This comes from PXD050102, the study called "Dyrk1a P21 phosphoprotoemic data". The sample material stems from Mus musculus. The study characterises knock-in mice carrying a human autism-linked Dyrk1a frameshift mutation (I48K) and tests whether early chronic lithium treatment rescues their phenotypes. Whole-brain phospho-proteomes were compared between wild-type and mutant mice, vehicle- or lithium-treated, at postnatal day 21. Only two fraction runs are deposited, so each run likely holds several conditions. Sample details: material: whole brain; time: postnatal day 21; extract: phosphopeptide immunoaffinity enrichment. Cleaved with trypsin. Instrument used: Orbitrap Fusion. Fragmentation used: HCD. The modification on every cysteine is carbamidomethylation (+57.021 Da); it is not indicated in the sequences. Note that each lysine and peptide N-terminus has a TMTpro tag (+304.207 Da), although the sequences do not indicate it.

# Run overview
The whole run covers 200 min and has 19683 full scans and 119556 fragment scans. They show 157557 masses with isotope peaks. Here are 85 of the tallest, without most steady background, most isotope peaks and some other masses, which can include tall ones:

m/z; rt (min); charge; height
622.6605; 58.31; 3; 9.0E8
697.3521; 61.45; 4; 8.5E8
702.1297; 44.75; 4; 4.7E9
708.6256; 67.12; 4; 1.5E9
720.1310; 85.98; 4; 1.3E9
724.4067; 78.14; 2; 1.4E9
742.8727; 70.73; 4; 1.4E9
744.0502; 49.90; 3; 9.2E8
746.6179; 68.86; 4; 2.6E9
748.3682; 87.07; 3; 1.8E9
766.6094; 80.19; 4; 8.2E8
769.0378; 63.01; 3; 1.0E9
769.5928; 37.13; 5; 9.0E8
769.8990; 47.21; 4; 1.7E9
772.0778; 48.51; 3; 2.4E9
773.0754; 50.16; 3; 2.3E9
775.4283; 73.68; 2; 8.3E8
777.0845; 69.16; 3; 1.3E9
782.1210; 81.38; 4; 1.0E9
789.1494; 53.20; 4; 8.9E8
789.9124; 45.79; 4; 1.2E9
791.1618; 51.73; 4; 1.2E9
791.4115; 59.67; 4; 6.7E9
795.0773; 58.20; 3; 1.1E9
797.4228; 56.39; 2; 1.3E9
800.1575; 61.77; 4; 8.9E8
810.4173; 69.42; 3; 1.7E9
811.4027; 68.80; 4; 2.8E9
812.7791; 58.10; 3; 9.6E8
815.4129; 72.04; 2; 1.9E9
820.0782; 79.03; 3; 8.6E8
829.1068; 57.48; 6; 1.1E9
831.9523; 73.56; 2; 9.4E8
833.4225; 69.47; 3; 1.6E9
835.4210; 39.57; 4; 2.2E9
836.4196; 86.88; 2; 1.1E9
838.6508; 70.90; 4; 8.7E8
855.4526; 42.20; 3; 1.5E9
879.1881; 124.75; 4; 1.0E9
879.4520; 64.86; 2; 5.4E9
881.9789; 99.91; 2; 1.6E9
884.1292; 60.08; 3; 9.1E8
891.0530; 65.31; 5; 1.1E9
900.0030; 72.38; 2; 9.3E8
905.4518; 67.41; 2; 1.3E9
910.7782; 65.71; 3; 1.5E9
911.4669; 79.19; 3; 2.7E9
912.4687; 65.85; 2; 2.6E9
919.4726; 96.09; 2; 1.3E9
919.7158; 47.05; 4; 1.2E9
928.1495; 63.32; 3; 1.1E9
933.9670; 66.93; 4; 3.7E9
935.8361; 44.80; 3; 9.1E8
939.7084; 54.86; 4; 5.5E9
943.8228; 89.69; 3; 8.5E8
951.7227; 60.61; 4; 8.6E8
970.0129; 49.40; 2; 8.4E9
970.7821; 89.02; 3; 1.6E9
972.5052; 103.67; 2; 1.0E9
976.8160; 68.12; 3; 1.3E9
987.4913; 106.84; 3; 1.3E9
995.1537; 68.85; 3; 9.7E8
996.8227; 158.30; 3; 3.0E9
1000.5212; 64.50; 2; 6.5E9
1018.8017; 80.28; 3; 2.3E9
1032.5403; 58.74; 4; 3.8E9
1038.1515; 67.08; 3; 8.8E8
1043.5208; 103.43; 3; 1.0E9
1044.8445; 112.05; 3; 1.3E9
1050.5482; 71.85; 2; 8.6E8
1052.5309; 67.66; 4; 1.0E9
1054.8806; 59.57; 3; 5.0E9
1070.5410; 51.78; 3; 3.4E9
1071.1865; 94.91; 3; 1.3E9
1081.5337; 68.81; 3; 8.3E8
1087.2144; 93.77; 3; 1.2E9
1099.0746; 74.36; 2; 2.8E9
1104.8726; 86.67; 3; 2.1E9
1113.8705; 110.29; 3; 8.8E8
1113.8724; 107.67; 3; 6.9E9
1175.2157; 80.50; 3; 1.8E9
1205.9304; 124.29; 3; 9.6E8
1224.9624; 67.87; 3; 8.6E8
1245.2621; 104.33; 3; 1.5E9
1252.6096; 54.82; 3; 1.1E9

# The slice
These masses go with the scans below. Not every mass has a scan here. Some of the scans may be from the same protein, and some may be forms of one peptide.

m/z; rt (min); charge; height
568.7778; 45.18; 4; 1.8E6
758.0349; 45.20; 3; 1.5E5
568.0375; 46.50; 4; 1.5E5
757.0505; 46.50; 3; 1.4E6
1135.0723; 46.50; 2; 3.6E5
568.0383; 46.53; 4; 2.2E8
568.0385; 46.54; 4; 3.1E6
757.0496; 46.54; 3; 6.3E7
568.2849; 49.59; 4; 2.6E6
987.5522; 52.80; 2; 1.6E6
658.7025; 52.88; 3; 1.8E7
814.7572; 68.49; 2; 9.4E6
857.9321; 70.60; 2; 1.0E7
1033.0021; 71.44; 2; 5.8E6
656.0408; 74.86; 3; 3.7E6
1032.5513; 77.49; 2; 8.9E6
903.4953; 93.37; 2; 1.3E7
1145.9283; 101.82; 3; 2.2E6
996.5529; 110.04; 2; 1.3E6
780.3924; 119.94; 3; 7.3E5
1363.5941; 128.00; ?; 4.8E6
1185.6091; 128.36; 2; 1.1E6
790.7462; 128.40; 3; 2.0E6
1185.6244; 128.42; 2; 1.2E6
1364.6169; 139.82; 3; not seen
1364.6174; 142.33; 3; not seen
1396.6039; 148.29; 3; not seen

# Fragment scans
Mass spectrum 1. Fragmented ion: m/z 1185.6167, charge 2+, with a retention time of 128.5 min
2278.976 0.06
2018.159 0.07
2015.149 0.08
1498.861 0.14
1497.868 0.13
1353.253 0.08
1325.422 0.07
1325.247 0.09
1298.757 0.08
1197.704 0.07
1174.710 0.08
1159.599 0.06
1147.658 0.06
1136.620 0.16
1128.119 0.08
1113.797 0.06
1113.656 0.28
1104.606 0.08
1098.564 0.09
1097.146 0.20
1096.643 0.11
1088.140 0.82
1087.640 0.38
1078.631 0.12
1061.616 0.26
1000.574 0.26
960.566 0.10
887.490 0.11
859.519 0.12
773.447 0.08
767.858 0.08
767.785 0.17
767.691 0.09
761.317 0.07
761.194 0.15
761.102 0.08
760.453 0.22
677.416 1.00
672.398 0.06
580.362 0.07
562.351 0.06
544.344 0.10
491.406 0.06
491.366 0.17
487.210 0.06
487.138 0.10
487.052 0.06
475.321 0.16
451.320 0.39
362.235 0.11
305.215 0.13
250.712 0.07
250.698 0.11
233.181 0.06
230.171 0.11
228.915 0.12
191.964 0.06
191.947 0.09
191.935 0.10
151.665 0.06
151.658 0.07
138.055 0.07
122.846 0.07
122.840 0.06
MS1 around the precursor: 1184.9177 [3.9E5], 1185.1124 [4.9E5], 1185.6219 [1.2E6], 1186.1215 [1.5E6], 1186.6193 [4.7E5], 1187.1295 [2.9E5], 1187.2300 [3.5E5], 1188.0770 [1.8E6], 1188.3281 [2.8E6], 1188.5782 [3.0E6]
Labelled peaks:
y3	677.416
y1	451.320
b8-H3PO4	1113.656
y7-H3PO4	1061.616
b7-H3PO4	1000.574
y4-H3PO4	760.453
precursor-H3PO4^2	1136.620
b2	475.321
whole tag	305.215
y5-H3PO4	859.519
b6-H3PO4	887.490
b1	362.235
b3-H3PO4	544.344
y6-H3PO4	960.566
b7	1098.564
b5-H3PO4	773.447
y8-H3PO4	1174.710
y2	580.362
y7	1159.599
y2-H2O	562.351
b4-H3PO4	672.398
Sequence: GIS(+79.97)QTNLITTVT(+79.97)PEK (prob. 55%); else GISQT(+79.97)NLITTVT(+79.97)PEK (prob. 45%)
Localization is not certain.

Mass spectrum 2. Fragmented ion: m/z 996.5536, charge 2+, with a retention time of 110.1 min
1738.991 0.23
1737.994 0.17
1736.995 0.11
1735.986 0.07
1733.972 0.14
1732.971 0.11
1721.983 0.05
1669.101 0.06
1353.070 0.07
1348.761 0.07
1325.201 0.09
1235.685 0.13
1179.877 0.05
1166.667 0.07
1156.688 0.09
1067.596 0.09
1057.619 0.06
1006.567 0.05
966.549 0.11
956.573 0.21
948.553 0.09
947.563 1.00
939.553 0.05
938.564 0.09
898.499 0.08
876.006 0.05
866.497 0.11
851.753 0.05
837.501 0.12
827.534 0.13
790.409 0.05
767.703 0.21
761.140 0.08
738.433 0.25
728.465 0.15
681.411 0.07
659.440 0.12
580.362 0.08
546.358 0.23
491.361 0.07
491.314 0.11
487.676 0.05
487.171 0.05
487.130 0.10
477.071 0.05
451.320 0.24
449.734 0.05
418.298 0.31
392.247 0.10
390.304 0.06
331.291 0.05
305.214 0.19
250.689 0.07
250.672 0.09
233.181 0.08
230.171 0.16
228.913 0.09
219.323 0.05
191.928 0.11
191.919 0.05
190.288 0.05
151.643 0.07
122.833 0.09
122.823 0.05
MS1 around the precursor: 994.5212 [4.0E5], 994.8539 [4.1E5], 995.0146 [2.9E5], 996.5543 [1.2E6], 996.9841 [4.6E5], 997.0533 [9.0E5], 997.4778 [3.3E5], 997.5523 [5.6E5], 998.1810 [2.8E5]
Labelled peaks:
precursor-H3PO4^2	947.563
b1	418.298
y4	738.433
y1	451.320
b2	546.358
whole tag	305.214
b4-H3PO4	728.465
b5-H3PO4	827.534
y9-H3PO4	1235.685
b3	659.440
y5	837.501
y6	966.549
b8-H3PO4	1156.688
y7	1067.596
y2	580.362
y10-H3PO4	1348.761
y3	681.411
y8	1166.667
a1	390.304
b7-H3PO4	1057.619
Sequence: LQLS(+79.97)VTEVGTEK (prob. 99%)

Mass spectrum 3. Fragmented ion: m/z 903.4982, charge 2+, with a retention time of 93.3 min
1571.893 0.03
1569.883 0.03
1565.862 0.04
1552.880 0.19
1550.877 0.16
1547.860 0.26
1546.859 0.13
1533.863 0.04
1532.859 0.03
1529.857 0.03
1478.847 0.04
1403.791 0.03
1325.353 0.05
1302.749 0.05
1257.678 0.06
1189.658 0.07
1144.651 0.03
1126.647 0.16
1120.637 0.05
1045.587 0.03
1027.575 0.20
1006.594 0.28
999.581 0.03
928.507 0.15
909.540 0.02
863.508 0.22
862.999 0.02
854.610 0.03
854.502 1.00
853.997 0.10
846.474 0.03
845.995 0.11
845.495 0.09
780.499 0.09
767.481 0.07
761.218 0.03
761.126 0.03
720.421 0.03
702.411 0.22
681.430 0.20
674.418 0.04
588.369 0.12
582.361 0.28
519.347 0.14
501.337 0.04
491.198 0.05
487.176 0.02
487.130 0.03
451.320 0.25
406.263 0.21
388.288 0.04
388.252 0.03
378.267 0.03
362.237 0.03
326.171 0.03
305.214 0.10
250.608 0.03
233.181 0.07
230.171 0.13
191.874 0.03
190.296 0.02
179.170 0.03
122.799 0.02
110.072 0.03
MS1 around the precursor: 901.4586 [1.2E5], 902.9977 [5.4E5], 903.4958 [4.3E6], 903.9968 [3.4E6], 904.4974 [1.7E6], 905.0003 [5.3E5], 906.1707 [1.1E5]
Labelled peaks:
precursor-H3PO4^2	854.502
y6	1006.594
y2	582.361
y1	451.320
b4-H3PO4	702.411
b1	406.263
y3	681.430
b7-H3PO4	1027.575
b8-H3PO4	1126.647
b6-H3PO4	928.507
b2	519.347
b3-H3PO4	588.369
whole tag	305.214
y4	780.499
y8-H3PO4	1189.658
b9-H3PO4	1257.678
y7	1120.637
y9-H3PO4	1302.749
b2-H2O	501.337
internal PEV	326.171
a1	378.267
y5	909.540
Sequence: TIS(+79.97)NPEVVMK (prob. 99%)

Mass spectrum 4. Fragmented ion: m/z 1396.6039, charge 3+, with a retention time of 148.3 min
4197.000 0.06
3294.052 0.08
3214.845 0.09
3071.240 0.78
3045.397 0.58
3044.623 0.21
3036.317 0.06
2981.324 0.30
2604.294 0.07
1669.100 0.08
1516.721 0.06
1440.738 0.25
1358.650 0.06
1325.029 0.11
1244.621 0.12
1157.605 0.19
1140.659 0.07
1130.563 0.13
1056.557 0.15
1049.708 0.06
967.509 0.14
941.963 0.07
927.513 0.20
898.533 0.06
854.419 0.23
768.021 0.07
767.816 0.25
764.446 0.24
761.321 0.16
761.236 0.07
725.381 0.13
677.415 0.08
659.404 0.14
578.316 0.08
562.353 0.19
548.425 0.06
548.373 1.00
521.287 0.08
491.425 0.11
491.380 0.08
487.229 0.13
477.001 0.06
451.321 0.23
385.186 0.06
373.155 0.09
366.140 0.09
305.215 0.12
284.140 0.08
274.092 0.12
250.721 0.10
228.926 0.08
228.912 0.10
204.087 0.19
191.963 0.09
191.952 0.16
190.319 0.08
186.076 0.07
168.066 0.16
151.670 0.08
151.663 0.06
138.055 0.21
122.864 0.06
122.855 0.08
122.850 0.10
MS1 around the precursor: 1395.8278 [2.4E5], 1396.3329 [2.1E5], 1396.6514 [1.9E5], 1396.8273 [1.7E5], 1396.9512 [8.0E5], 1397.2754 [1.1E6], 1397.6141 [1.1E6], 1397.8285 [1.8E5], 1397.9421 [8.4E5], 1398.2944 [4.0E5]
Labelled peaks:
y2	548.373
y9	1440.738
y4	764.446
b5	854.419
y1	451.321
y5	927.513
y7	1157.605
y6	1056.557
b6	967.509
y3-H2O	659.404
b7	1130.563
b4	725.381
whole tag	305.215
b8	1244.621
internal PQM(+15.99)	373.155
b2	521.287
b3	578.316
y3	677.415
b11	1516.721
b9	1358.650
internal PWT	385.186
Sequence: SEGFELYNNSAQNGS(+79.97)PES(+79.97)PQM(+15.99)PWTEYSEPK (prob. 90%)

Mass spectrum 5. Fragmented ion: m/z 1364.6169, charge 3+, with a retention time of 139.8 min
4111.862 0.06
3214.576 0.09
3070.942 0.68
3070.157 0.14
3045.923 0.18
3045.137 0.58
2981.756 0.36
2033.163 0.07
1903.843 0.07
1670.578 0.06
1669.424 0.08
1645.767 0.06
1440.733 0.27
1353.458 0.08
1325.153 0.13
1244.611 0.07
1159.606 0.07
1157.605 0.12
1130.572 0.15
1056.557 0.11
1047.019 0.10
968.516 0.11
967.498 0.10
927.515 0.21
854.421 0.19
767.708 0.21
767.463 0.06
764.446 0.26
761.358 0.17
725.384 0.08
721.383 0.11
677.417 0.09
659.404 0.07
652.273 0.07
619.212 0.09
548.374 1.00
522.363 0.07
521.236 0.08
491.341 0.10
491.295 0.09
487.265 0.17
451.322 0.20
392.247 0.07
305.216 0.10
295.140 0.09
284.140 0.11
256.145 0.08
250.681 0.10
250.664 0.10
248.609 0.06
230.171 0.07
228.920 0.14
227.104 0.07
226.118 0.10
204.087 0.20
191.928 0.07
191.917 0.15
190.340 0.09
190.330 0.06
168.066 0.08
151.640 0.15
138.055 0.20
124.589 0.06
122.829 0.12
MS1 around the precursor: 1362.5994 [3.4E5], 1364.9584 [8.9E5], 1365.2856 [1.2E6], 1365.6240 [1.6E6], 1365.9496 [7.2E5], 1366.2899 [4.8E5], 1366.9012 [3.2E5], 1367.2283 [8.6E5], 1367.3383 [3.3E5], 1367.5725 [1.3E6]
Labelled peaks:
y2	548.374
y9	1440.733
y4	764.446
y5	927.515
y1	451.322
b5	854.421
b7	1130.572
y7	1157.605
y6	1056.557
b6	967.498
whole tag	305.216
y3	677.417
b4	725.384
y3-H2O	659.404
b8	1244.611
b1	392.247
Sequence: SEGFELYNNSAQNGS(+79.97)PESPQMPWTEYSEPK (prob. 35%); else SEGFELYNNSAQNGSPES(+79.97)PQMPWTEYSEPK (prob. 35%); else SEGFELYNNS(+79.97)AQNGSPESPQMPWTEYSEPK (prob. 15%)
Localization is not certain.

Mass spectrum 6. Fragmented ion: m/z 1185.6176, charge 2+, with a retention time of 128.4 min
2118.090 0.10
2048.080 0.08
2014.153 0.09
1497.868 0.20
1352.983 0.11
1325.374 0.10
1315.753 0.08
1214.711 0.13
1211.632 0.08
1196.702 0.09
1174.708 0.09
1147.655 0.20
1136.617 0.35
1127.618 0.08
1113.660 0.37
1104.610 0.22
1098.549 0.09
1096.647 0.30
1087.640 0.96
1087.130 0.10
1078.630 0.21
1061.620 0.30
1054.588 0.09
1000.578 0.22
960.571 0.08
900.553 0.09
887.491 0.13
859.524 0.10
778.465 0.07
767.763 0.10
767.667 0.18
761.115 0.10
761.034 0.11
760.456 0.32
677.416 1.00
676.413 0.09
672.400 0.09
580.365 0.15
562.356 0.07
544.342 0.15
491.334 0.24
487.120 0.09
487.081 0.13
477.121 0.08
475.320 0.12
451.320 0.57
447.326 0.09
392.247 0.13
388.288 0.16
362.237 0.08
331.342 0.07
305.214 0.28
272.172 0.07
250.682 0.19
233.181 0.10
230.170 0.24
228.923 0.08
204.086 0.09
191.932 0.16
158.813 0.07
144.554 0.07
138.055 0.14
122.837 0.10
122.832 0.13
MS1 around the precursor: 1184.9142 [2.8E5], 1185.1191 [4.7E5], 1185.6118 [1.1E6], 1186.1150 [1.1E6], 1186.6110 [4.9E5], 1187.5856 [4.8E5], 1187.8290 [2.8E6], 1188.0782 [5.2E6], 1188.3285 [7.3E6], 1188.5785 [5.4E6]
Labelled peaks:
y3	677.416
y1	451.320
b8-H3PO4	1113.660
precursor-H3PO4^2	1136.617
y4-H3PO4	760.456
y7-H3PO4	1061.620
whole tag	305.214
b7-H3PO4	1000.578
y2	580.365
b3-H3PO4	544.342
b9-H3PO4	1214.711
b6-H3PO4	887.491
b2	475.320
y5-H3PO4	859.524
a2	447.326
b4-H3PO4	672.400
y8-H3PO4	1174.708
b7	1098.549
b8	1211.632
y6-H3PO4	960.571
b1	362.237
b10-H3PO4	1315.753
y2-H2O	562.356
Sequence: GIS(+79.97)QTNLITTVT(+79.97)PEK (prob. 80%); else GISQT(+79.97)NLITTVT(+79.97)PEK (prob. 15%)
Localization is not certain.

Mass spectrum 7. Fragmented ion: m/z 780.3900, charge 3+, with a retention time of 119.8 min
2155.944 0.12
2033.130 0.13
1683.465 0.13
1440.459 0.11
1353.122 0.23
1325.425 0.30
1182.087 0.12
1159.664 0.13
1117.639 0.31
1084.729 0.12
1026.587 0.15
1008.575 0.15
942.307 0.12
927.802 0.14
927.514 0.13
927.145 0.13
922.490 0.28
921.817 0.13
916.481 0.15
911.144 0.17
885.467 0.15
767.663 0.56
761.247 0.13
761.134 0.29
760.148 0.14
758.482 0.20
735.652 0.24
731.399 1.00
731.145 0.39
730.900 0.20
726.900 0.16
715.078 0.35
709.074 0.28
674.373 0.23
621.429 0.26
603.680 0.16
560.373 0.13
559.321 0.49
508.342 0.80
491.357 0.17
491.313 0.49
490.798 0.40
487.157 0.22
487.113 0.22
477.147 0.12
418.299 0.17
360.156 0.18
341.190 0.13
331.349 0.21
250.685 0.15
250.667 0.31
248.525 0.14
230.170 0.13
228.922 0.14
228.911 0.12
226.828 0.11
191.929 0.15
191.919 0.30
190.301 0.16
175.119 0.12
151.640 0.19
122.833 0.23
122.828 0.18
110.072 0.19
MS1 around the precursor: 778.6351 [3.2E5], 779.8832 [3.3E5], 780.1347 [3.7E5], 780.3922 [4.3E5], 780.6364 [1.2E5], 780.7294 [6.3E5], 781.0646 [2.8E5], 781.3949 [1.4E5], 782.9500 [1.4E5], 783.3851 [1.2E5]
Labelled peaks:
y2	508.342
y7^2	559.321
y2-NH3	491.313
y7	1117.639
y3	621.429
y4	758.482
Imm-H	110.072
internal PFD	360.156
b1	418.299
b3	560.373
Sequence: LAAS(+79.97)QTS(+79.97)VPFDHLGK (prob. 40%); else LAAS(+79.97)QT(+79.97)SVPFDHLGK (prob. 35%); else LAASQT(+79.97)S(+79.97)VPFDHLGK (prob. 15%)
Localization is not certain.

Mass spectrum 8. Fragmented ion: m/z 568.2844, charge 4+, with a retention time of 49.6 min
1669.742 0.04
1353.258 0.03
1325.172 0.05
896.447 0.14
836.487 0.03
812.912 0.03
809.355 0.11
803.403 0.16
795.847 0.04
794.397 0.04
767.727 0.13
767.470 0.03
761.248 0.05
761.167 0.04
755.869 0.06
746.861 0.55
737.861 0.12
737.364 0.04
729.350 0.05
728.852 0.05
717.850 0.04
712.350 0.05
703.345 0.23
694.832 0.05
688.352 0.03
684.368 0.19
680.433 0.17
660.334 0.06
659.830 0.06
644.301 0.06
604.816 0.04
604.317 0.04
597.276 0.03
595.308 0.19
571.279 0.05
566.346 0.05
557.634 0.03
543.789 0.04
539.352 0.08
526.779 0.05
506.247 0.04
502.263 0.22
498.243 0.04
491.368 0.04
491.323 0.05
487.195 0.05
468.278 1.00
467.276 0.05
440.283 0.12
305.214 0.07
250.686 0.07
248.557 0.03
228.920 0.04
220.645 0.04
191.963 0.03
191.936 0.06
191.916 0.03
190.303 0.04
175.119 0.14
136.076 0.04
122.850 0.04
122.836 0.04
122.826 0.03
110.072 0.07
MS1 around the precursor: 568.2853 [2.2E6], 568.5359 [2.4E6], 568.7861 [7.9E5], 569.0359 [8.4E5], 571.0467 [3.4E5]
Labelled peaks:
b1	468.278
y13-H3PO4^2	746.861
y12-H3PO4^2	703.345
y4	502.263
y6-H3PO4	684.368
y10-H3PO4^2	595.308
b3	680.433
y14-H3PO4^2	803.403
y1	175.119
y8-H3PO4	896.447
a1	440.283
a2	539.352
Imm-H	110.072
whole tag	305.214
y11-H3PO4^2+i	660.334
y10^2	644.301
y11-H3PO4^2	659.830
y9-H3PO4^2	526.779
y5-H3PO4	571.279
Imm-Y	136.076
precursor-H3PO4^4	543.789
y13^2	795.847
internal HRPD	506.247
b4	767.470
b5-H2O	836.487
Sequence: YVLSSQ(+0.98)HRPDIS(+79.97)PTER (prob. 90%)

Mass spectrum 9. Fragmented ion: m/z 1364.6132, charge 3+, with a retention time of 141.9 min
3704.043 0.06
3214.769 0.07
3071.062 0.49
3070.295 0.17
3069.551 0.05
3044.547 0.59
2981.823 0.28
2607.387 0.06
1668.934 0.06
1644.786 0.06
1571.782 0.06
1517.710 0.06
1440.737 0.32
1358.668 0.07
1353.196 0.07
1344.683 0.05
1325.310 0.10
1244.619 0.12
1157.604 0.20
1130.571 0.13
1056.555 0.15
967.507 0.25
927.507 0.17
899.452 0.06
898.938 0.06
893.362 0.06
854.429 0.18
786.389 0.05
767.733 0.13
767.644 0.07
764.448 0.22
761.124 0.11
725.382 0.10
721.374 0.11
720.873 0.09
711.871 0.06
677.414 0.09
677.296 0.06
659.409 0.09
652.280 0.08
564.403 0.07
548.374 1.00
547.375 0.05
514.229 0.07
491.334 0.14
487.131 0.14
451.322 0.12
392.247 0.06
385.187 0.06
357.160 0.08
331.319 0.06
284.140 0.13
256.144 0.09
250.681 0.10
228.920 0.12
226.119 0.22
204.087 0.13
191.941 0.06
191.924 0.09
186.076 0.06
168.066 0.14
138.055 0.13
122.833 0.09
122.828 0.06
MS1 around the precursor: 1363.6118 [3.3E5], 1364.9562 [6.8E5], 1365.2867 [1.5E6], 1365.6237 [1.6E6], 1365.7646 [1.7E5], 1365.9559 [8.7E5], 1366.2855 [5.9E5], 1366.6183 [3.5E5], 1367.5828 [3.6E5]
Against scan 4, the neutral mass is about 95.97 Da lighter. Shared peaks include scan 4's y1, y2, y3, y4, y5, y6, y7 and y9.
Labelled peaks:
y2	548.374
y9	1440.737
b6	967.507
internal PQ	226.119
y4	764.448
y7	1157.604
b5	854.429
y5	927.507
y6	1056.555
b7	1130.571
internal PW	284.140
y1	451.322
b8	1244.619
y9^2+i	721.374
b4	725.382
y3	677.414
y9^2	720.873
internal PW-CO	256.144
y3-H2O	659.409
internal PQM	357.160
internal PWTE	514.229
b9	1358.668
b12	1644.786
b1	392.247
y10	1571.782
internal PWT	385.187
y9-H2O^2	711.871
internal PWTEY	677.296
y10^2	786.389
Sequence: SEGFELYNNSAQNGS(+79.97)PESPQMPWTEYSEPK (prob. 50%); else SEGFELYNNSAQNGSPES(+79.97)PQMPWTEYSEPK (prob. 45%)
Localization is not certain.

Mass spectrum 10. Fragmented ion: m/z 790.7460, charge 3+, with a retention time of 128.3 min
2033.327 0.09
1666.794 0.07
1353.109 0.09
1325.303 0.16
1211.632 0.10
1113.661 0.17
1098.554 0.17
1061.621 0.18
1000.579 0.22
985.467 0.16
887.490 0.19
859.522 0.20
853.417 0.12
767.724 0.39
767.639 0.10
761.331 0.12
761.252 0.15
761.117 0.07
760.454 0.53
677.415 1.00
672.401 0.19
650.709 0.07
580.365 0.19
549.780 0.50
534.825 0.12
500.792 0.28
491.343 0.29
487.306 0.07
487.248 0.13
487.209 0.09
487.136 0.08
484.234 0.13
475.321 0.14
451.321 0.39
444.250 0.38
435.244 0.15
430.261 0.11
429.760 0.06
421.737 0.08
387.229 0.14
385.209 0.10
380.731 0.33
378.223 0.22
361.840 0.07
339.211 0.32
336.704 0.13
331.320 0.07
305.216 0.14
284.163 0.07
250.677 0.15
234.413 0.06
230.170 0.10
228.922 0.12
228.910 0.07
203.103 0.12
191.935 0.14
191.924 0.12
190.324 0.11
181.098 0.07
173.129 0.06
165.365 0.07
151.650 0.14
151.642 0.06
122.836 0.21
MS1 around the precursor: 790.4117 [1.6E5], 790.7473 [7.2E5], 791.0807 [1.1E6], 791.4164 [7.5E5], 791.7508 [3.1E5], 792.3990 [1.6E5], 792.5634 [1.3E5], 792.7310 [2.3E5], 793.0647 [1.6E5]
Labelled peaks:
y3	677.415
y4-H3PO4	760.454
y1	451.321
y4-H3PO4^2	380.731
y3^2	339.211
b7-H3PO4	1000.579
y5-H3PO4	859.522
y2	580.365
b6-H3PO4	887.490
b4-H3PO4	672.401
y7-H3PO4	1061.621
b7	1098.554
b8-H3PO4	1113.661
b6	985.467
b2	475.321
whole tag	305.216
internal TT	203.103
b5-H2O	853.417
y5-H3PO4^2	430.261
b8	1211.632
Sequence: GIS(+79.97)QTNLITTVT(+79.97)PEK (prob. 98%)

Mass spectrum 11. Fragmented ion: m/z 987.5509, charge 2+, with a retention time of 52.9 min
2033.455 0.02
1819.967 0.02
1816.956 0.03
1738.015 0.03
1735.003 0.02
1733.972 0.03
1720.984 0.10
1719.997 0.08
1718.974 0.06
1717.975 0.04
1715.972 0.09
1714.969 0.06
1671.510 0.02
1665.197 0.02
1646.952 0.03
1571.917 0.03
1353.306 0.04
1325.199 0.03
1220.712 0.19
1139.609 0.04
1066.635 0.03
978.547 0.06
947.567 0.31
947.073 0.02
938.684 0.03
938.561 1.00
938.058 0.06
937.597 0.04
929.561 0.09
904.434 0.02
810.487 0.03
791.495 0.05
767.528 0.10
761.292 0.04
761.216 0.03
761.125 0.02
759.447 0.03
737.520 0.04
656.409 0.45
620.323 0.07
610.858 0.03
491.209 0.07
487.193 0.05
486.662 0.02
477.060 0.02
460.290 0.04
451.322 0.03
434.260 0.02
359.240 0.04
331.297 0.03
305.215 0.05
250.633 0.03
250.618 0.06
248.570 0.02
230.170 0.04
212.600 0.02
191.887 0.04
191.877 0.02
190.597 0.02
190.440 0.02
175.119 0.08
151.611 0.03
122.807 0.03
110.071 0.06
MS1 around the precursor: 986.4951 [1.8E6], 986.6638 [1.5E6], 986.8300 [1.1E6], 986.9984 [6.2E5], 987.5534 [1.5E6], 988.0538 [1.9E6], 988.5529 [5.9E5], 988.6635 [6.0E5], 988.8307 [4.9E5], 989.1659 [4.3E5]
Labelled peaks:
precursor-H3PO4^2	938.561
y6	656.409
b6-H3PO4	1220.712
y1	175.119
precursor-H2O^2	978.547
whole tag	305.215
b3	937.597
y4	460.290
b1	737.520
y11-H3PO4	1139.609
y3	359.240
b4	1066.635
y8-H3PO4	810.487
b9-H3PO4^2	759.447
b6-H3PO4^2	610.858
Sequence: KAEEAT(+79.97)PVTALR (prob. 99%)

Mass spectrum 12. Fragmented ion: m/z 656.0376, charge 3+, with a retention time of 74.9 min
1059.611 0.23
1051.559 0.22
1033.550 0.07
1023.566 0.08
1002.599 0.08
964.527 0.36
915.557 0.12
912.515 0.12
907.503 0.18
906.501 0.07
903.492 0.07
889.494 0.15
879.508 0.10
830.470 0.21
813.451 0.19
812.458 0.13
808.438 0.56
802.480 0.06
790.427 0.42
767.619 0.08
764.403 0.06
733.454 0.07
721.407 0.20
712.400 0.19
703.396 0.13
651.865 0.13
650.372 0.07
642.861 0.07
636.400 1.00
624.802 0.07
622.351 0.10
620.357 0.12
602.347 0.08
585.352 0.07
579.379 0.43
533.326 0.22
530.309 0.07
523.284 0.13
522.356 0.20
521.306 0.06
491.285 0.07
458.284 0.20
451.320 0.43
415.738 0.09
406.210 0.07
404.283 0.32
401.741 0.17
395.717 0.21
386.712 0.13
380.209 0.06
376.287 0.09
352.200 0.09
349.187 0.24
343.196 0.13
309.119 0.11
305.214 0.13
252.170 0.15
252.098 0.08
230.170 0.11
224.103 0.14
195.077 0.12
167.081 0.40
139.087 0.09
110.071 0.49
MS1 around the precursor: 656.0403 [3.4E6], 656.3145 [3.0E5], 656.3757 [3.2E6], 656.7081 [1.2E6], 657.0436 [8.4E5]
Labelled peaks:
y4	636.400
b5	808.438
y3	579.379
y1	451.320
b5-H2O	790.427
internal S(-18.01)P	167.081
b7	964.527
b1	404.283
y9	1059.611
b8	1051.559
b2	533.326
b4	721.407
y2	522.356
y7^2	458.284
b6	907.503
y6^2	401.741
b6-H2O	889.494
internal S(-18.01)PG	224.103
b4-H2O	703.396
whole tag	305.214
y7	915.557
b3	620.357
a6	879.508
a1	376.287
internal S(-18.01)P-CO	139.087
a8	1023.566
b3-H2O	602.347
y8	1002.599
b8-H2O	1033.550
precursor-NH3^3	650.372
y5	733.454
y9^2	530.309
y9-H2O^2	521.306
y6	802.480
Sequence: VESTSVGSIS(-18.01)PGGAK (prob. 90%)

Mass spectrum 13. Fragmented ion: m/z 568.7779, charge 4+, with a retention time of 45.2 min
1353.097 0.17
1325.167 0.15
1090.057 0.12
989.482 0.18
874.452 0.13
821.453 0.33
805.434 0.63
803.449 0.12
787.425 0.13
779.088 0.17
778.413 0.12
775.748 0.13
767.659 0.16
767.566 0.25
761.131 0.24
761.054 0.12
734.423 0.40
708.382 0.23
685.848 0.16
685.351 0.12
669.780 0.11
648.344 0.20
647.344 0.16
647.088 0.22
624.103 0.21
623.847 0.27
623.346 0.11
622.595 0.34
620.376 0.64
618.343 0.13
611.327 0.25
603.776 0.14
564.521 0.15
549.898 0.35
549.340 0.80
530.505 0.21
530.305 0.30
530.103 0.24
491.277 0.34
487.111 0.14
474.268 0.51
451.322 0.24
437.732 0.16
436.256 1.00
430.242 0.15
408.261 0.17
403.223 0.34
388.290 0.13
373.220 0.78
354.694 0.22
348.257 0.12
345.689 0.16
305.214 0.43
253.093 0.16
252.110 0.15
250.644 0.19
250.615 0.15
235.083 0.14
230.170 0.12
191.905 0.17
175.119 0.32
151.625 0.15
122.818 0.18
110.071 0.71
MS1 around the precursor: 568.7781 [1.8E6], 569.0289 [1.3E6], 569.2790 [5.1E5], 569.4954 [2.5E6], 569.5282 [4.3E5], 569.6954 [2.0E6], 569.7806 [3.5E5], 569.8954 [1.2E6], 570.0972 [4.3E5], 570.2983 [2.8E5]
Labelled peaks:
b1	436.256
b2	549.340
y3	373.220
Imm-H	110.071
b3	620.376
y7	805.434
y4	474.268
whole tag	305.214
b4	734.423
y7^2	403.223
b5	821.453
y1	175.119
y5	611.327
y6	708.382
y6^2	354.694
y9-H3PO4	989.482
a1	408.261
y6-H2O^2	345.689
y8-H3PO4^2	437.732
internal HD	253.093
b10-H3PO4^2+i	685.848
precursor-NH3^4	564.521
internal NH	252.110
y7-H2O	787.425
y8-H3PO4	874.452
b5-H2O	803.449
b10-H3PO4^2	685.351
y11^2	669.780
Sequence: MIANSLNHDS(+79.97)PPHTPTR (prob. 99%)

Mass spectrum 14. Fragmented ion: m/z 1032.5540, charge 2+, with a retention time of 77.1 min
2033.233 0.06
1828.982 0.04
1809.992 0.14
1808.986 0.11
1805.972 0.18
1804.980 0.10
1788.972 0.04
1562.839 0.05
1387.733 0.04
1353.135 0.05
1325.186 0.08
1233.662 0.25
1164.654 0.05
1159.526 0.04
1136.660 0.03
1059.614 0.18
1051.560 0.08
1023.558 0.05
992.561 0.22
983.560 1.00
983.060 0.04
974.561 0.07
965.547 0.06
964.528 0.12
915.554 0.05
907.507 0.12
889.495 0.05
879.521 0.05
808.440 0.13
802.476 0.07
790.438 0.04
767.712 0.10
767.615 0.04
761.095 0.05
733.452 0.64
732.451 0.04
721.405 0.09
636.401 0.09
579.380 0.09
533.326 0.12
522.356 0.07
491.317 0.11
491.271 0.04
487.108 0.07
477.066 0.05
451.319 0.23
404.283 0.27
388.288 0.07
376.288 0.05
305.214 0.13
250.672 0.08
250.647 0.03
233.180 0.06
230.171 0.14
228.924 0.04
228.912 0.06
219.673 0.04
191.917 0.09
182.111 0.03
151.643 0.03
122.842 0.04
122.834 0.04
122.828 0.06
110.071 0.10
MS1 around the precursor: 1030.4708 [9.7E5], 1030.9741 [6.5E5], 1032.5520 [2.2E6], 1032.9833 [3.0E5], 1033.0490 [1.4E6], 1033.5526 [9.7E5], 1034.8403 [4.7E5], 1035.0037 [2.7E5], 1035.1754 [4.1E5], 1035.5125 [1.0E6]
Relative to scan 12, the neutral mass is about 98.00 Da heavier. Recurring here: that scan's b6, b7, b8, y1, y2, y3, y4 and y5.
Labelled peaks:
precursor-H3PO4^2	983.560
y5	733.452
b1	404.283
b10-H3PO4	1233.662
y1	451.319
y9-H3PO4	1059.614
whole tag	305.214
b5	808.440
b6	907.507
b2	533.326
b7	964.528
b4	721.405
y3	579.380
y4	636.401
b8	1051.560
y2	522.356
y6-H3PO4	802.476
a1	376.288
b6-H2O	889.495
y7-H3PO4	915.554
y14-H3PO4	1562.839
b9	1164.654
b12-H3PO4	1387.733
Sequence: VESTSVGSIS(+79.97)PGGAK (prob. 99%)

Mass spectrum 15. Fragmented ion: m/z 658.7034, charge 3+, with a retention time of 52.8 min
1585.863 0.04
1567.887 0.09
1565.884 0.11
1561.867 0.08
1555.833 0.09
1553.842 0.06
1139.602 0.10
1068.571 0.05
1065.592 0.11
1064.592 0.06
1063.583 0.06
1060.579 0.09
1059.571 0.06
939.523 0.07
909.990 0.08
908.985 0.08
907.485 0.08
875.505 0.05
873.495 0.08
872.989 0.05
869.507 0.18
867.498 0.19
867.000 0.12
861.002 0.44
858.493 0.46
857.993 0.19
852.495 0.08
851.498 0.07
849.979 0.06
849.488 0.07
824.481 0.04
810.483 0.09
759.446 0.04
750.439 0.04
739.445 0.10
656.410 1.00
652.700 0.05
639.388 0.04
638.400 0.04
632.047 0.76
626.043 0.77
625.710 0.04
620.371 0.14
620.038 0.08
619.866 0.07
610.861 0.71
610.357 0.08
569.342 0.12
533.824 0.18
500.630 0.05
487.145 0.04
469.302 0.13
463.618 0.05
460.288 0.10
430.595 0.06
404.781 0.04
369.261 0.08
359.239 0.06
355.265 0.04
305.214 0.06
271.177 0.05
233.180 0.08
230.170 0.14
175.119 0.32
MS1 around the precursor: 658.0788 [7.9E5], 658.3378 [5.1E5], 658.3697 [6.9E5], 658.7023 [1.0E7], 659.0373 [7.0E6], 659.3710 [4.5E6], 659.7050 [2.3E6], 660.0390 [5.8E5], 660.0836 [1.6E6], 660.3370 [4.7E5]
The same neutral mass as scan 11, in a different charge state and at about the same time. Shared peaks include that scan's y1, y3, y4 and y6.
Labelled peaks:
y6	656.410
precursor-H3PO4^3	626.043
b6-H3PO4^2	610.861
y1	175.119
b4^2	533.824
b3^2	469.302
b5^2	569.342
y11-H3PO4	1139.602
y7-H3PO4	739.445
y4	460.288
y8-H3PO4	810.483
b1^2	369.261
y9-H3PO4	939.523
b11-H3PO4^2	851.498
whole tag	305.214
y3	359.239
precursor-H2O^3	652.700
y10-H3PO4	1068.571
y2-NH3	271.177
y6-NH3	639.388
y6-H2O	638.400
b2^2	404.781
b9-H3PO4^2	759.446
Sequence: KAEEAT(+79.97)PVTALR (prob. 99%)

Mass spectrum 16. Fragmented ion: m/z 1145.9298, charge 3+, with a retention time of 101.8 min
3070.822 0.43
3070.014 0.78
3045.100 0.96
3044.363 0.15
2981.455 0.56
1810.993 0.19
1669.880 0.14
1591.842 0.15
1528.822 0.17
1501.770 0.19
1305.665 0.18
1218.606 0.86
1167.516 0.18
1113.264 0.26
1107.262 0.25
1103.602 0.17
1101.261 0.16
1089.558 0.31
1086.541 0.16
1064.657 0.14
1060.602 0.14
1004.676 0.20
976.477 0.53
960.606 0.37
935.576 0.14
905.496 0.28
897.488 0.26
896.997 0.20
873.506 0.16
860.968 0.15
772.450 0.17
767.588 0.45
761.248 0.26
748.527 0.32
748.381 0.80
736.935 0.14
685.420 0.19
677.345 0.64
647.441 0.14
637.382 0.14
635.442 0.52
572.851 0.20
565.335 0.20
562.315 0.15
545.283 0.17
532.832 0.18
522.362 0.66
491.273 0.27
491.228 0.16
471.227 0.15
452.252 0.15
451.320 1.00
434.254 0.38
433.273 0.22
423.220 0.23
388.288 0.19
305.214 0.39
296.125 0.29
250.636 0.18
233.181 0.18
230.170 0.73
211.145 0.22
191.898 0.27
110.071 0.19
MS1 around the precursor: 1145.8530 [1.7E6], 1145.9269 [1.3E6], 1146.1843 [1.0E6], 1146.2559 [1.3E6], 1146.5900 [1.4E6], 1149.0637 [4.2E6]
Labelled peaks:
y1	451.320
b8	1218.606
b4	748.381
b3	677.345
b6	976.477
whole tag	305.214
b7	1089.558
y11-H3PO4^2	905.496
b1	433.273
y21^2	1501.770
b2-NH3	545.283
b2	562.315
internal PMIE	471.227
y3	637.382
Sequence: QEDAPMIEPLVPEETKQSS(+79.97)GEK at M+1 (prob. 65%); else QEDAPMIEPLVPEETKQS(+79.97)SGEK at M+1 (prob. 20%)
Localization is not certain.

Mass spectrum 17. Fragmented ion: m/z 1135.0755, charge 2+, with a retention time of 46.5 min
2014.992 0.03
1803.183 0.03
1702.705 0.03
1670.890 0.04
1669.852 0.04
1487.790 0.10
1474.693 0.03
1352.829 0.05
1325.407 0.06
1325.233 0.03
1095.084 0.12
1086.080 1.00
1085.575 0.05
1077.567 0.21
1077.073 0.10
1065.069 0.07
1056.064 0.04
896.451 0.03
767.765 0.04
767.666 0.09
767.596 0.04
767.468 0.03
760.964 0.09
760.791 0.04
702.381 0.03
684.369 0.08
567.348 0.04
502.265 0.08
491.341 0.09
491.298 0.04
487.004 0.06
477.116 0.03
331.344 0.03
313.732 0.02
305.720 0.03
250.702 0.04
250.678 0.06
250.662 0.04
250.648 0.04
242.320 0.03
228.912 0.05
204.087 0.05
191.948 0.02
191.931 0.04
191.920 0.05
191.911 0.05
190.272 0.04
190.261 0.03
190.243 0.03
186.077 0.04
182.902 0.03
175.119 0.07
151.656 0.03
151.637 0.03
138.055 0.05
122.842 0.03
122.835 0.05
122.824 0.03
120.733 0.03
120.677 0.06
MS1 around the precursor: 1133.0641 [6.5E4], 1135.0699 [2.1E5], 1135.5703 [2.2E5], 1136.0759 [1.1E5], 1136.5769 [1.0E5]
Compared with scan 8, this peptide measures about 0.97 Da lighter. Shared peaks include scan 8's b4, y1 and y4.
Labelled peaks:
precursor-H3PO4^2	1086.080
b10	1487.790
y6-H3PO4	684.369
y4	502.265
y1	175.119
b2	567.348
y8-H3PO4	896.451
b4	767.468
Sequence: YVLSSQHRPDIS(+79.97)PTER (prob. 90%)

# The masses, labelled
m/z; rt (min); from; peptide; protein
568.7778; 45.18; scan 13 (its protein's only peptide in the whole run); MIANSLNHDS(+79.97)PPHTPTR; Uncharacterized protein C19orf47 homolog (Q8R3Y5) (rests on one peptide)
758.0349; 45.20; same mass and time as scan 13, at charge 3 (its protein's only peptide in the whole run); MIANSLNHDS(+79.97)PPHTPTR; Uncharacterized protein C19orf47 homolog (Q8R3Y5) (rests on one peptide)
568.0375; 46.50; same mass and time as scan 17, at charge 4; YVLSSQHRPDIS(+79.97)PTER; Afdn
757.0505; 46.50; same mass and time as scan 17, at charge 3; YVLSSQHRPDIS(+79.97)PTER; Afdn
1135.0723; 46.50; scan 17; YVLSSQHRPDIS(+79.97)PTER; Afdn
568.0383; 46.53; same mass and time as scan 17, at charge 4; YVLSSQHRPDIS(+79.97)PTER; Afdn
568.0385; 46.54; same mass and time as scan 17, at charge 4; YVLSSQHRPDIS(+79.97)PTER; Afdn
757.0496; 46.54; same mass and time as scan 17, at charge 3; YVLSSQHRPDIS(+79.97)PTER; Afdn
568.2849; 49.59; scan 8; YVLSSQ(+0.98)HRPDIS(+79.97)PTER; Afdn
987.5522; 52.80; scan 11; KAEEAT(+79.97)PVTALR; Epb41l3
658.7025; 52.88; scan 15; KAEEAT(+79.97)PVTALR; Epb41l3
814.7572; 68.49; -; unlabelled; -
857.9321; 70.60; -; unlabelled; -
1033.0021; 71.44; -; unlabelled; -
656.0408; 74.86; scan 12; VESTSVGSIS(-18.01)PGGAK; Epb41l3
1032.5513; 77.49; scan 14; VESTSVGSIS(+79.97)PGGAK; Epb41l3
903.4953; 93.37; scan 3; TIS(+79.97)NPEVVMK; Afdn
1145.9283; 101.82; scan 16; QEDAPMIEPLVPEETKQSS(+79.97)GEK at M+1 (site uncertain); Epb41l3
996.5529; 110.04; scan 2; LQLS(+79.97)VTEVGTEK; Afdn
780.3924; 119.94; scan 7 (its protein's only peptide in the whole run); LAAS(+79.97)QTS(+79.97)VPFDHLGK (site uncertain); Csnk1e (rests on one peptide)
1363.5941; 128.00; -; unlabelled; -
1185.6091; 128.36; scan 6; GIS(+79.97)QTNLITTVT(+79.97)PEK (site uncertain); Epb41l3
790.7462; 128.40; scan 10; GIS(+79.97)QTNLITTVT(+79.97)PEK; Epb41l3
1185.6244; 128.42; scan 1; GIS(+79.97)QTNLITTVT(+79.97)PEK (site uncertain); Epb41l3
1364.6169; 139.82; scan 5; SEGFELYNNSAQNGS(+79.97)PESPQMPWTEYSEPK (site uncertain); Afdn
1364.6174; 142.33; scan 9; SEGFELYNNSAQNGS(+79.97)PESPQMPWTEYSEPK (site uncertain); Afdn
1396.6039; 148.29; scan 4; SEGFELYNNSAQNGS(+79.97)PES(+79.97)PQM(+15.99)PWTEYSEPK; Afdn

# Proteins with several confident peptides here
- Scans 1, 6, 10, 11, 12, 14, 15 and 16: 4 peptides of Band 4.1-like protein 3 (Epb41l3, Q9WV92). These scans cover residues 484-498, 513-524, 609-630 and 795-809 of its 929 residues.
- Scans 2, 3, 4, 5, 8, 9 and 17: 4 peptides of Afadin (Afdn, Q9QZQ1). These scans cover residues 214-223, 421-432, 644-659 and 1126-1155 of its 1820 residues.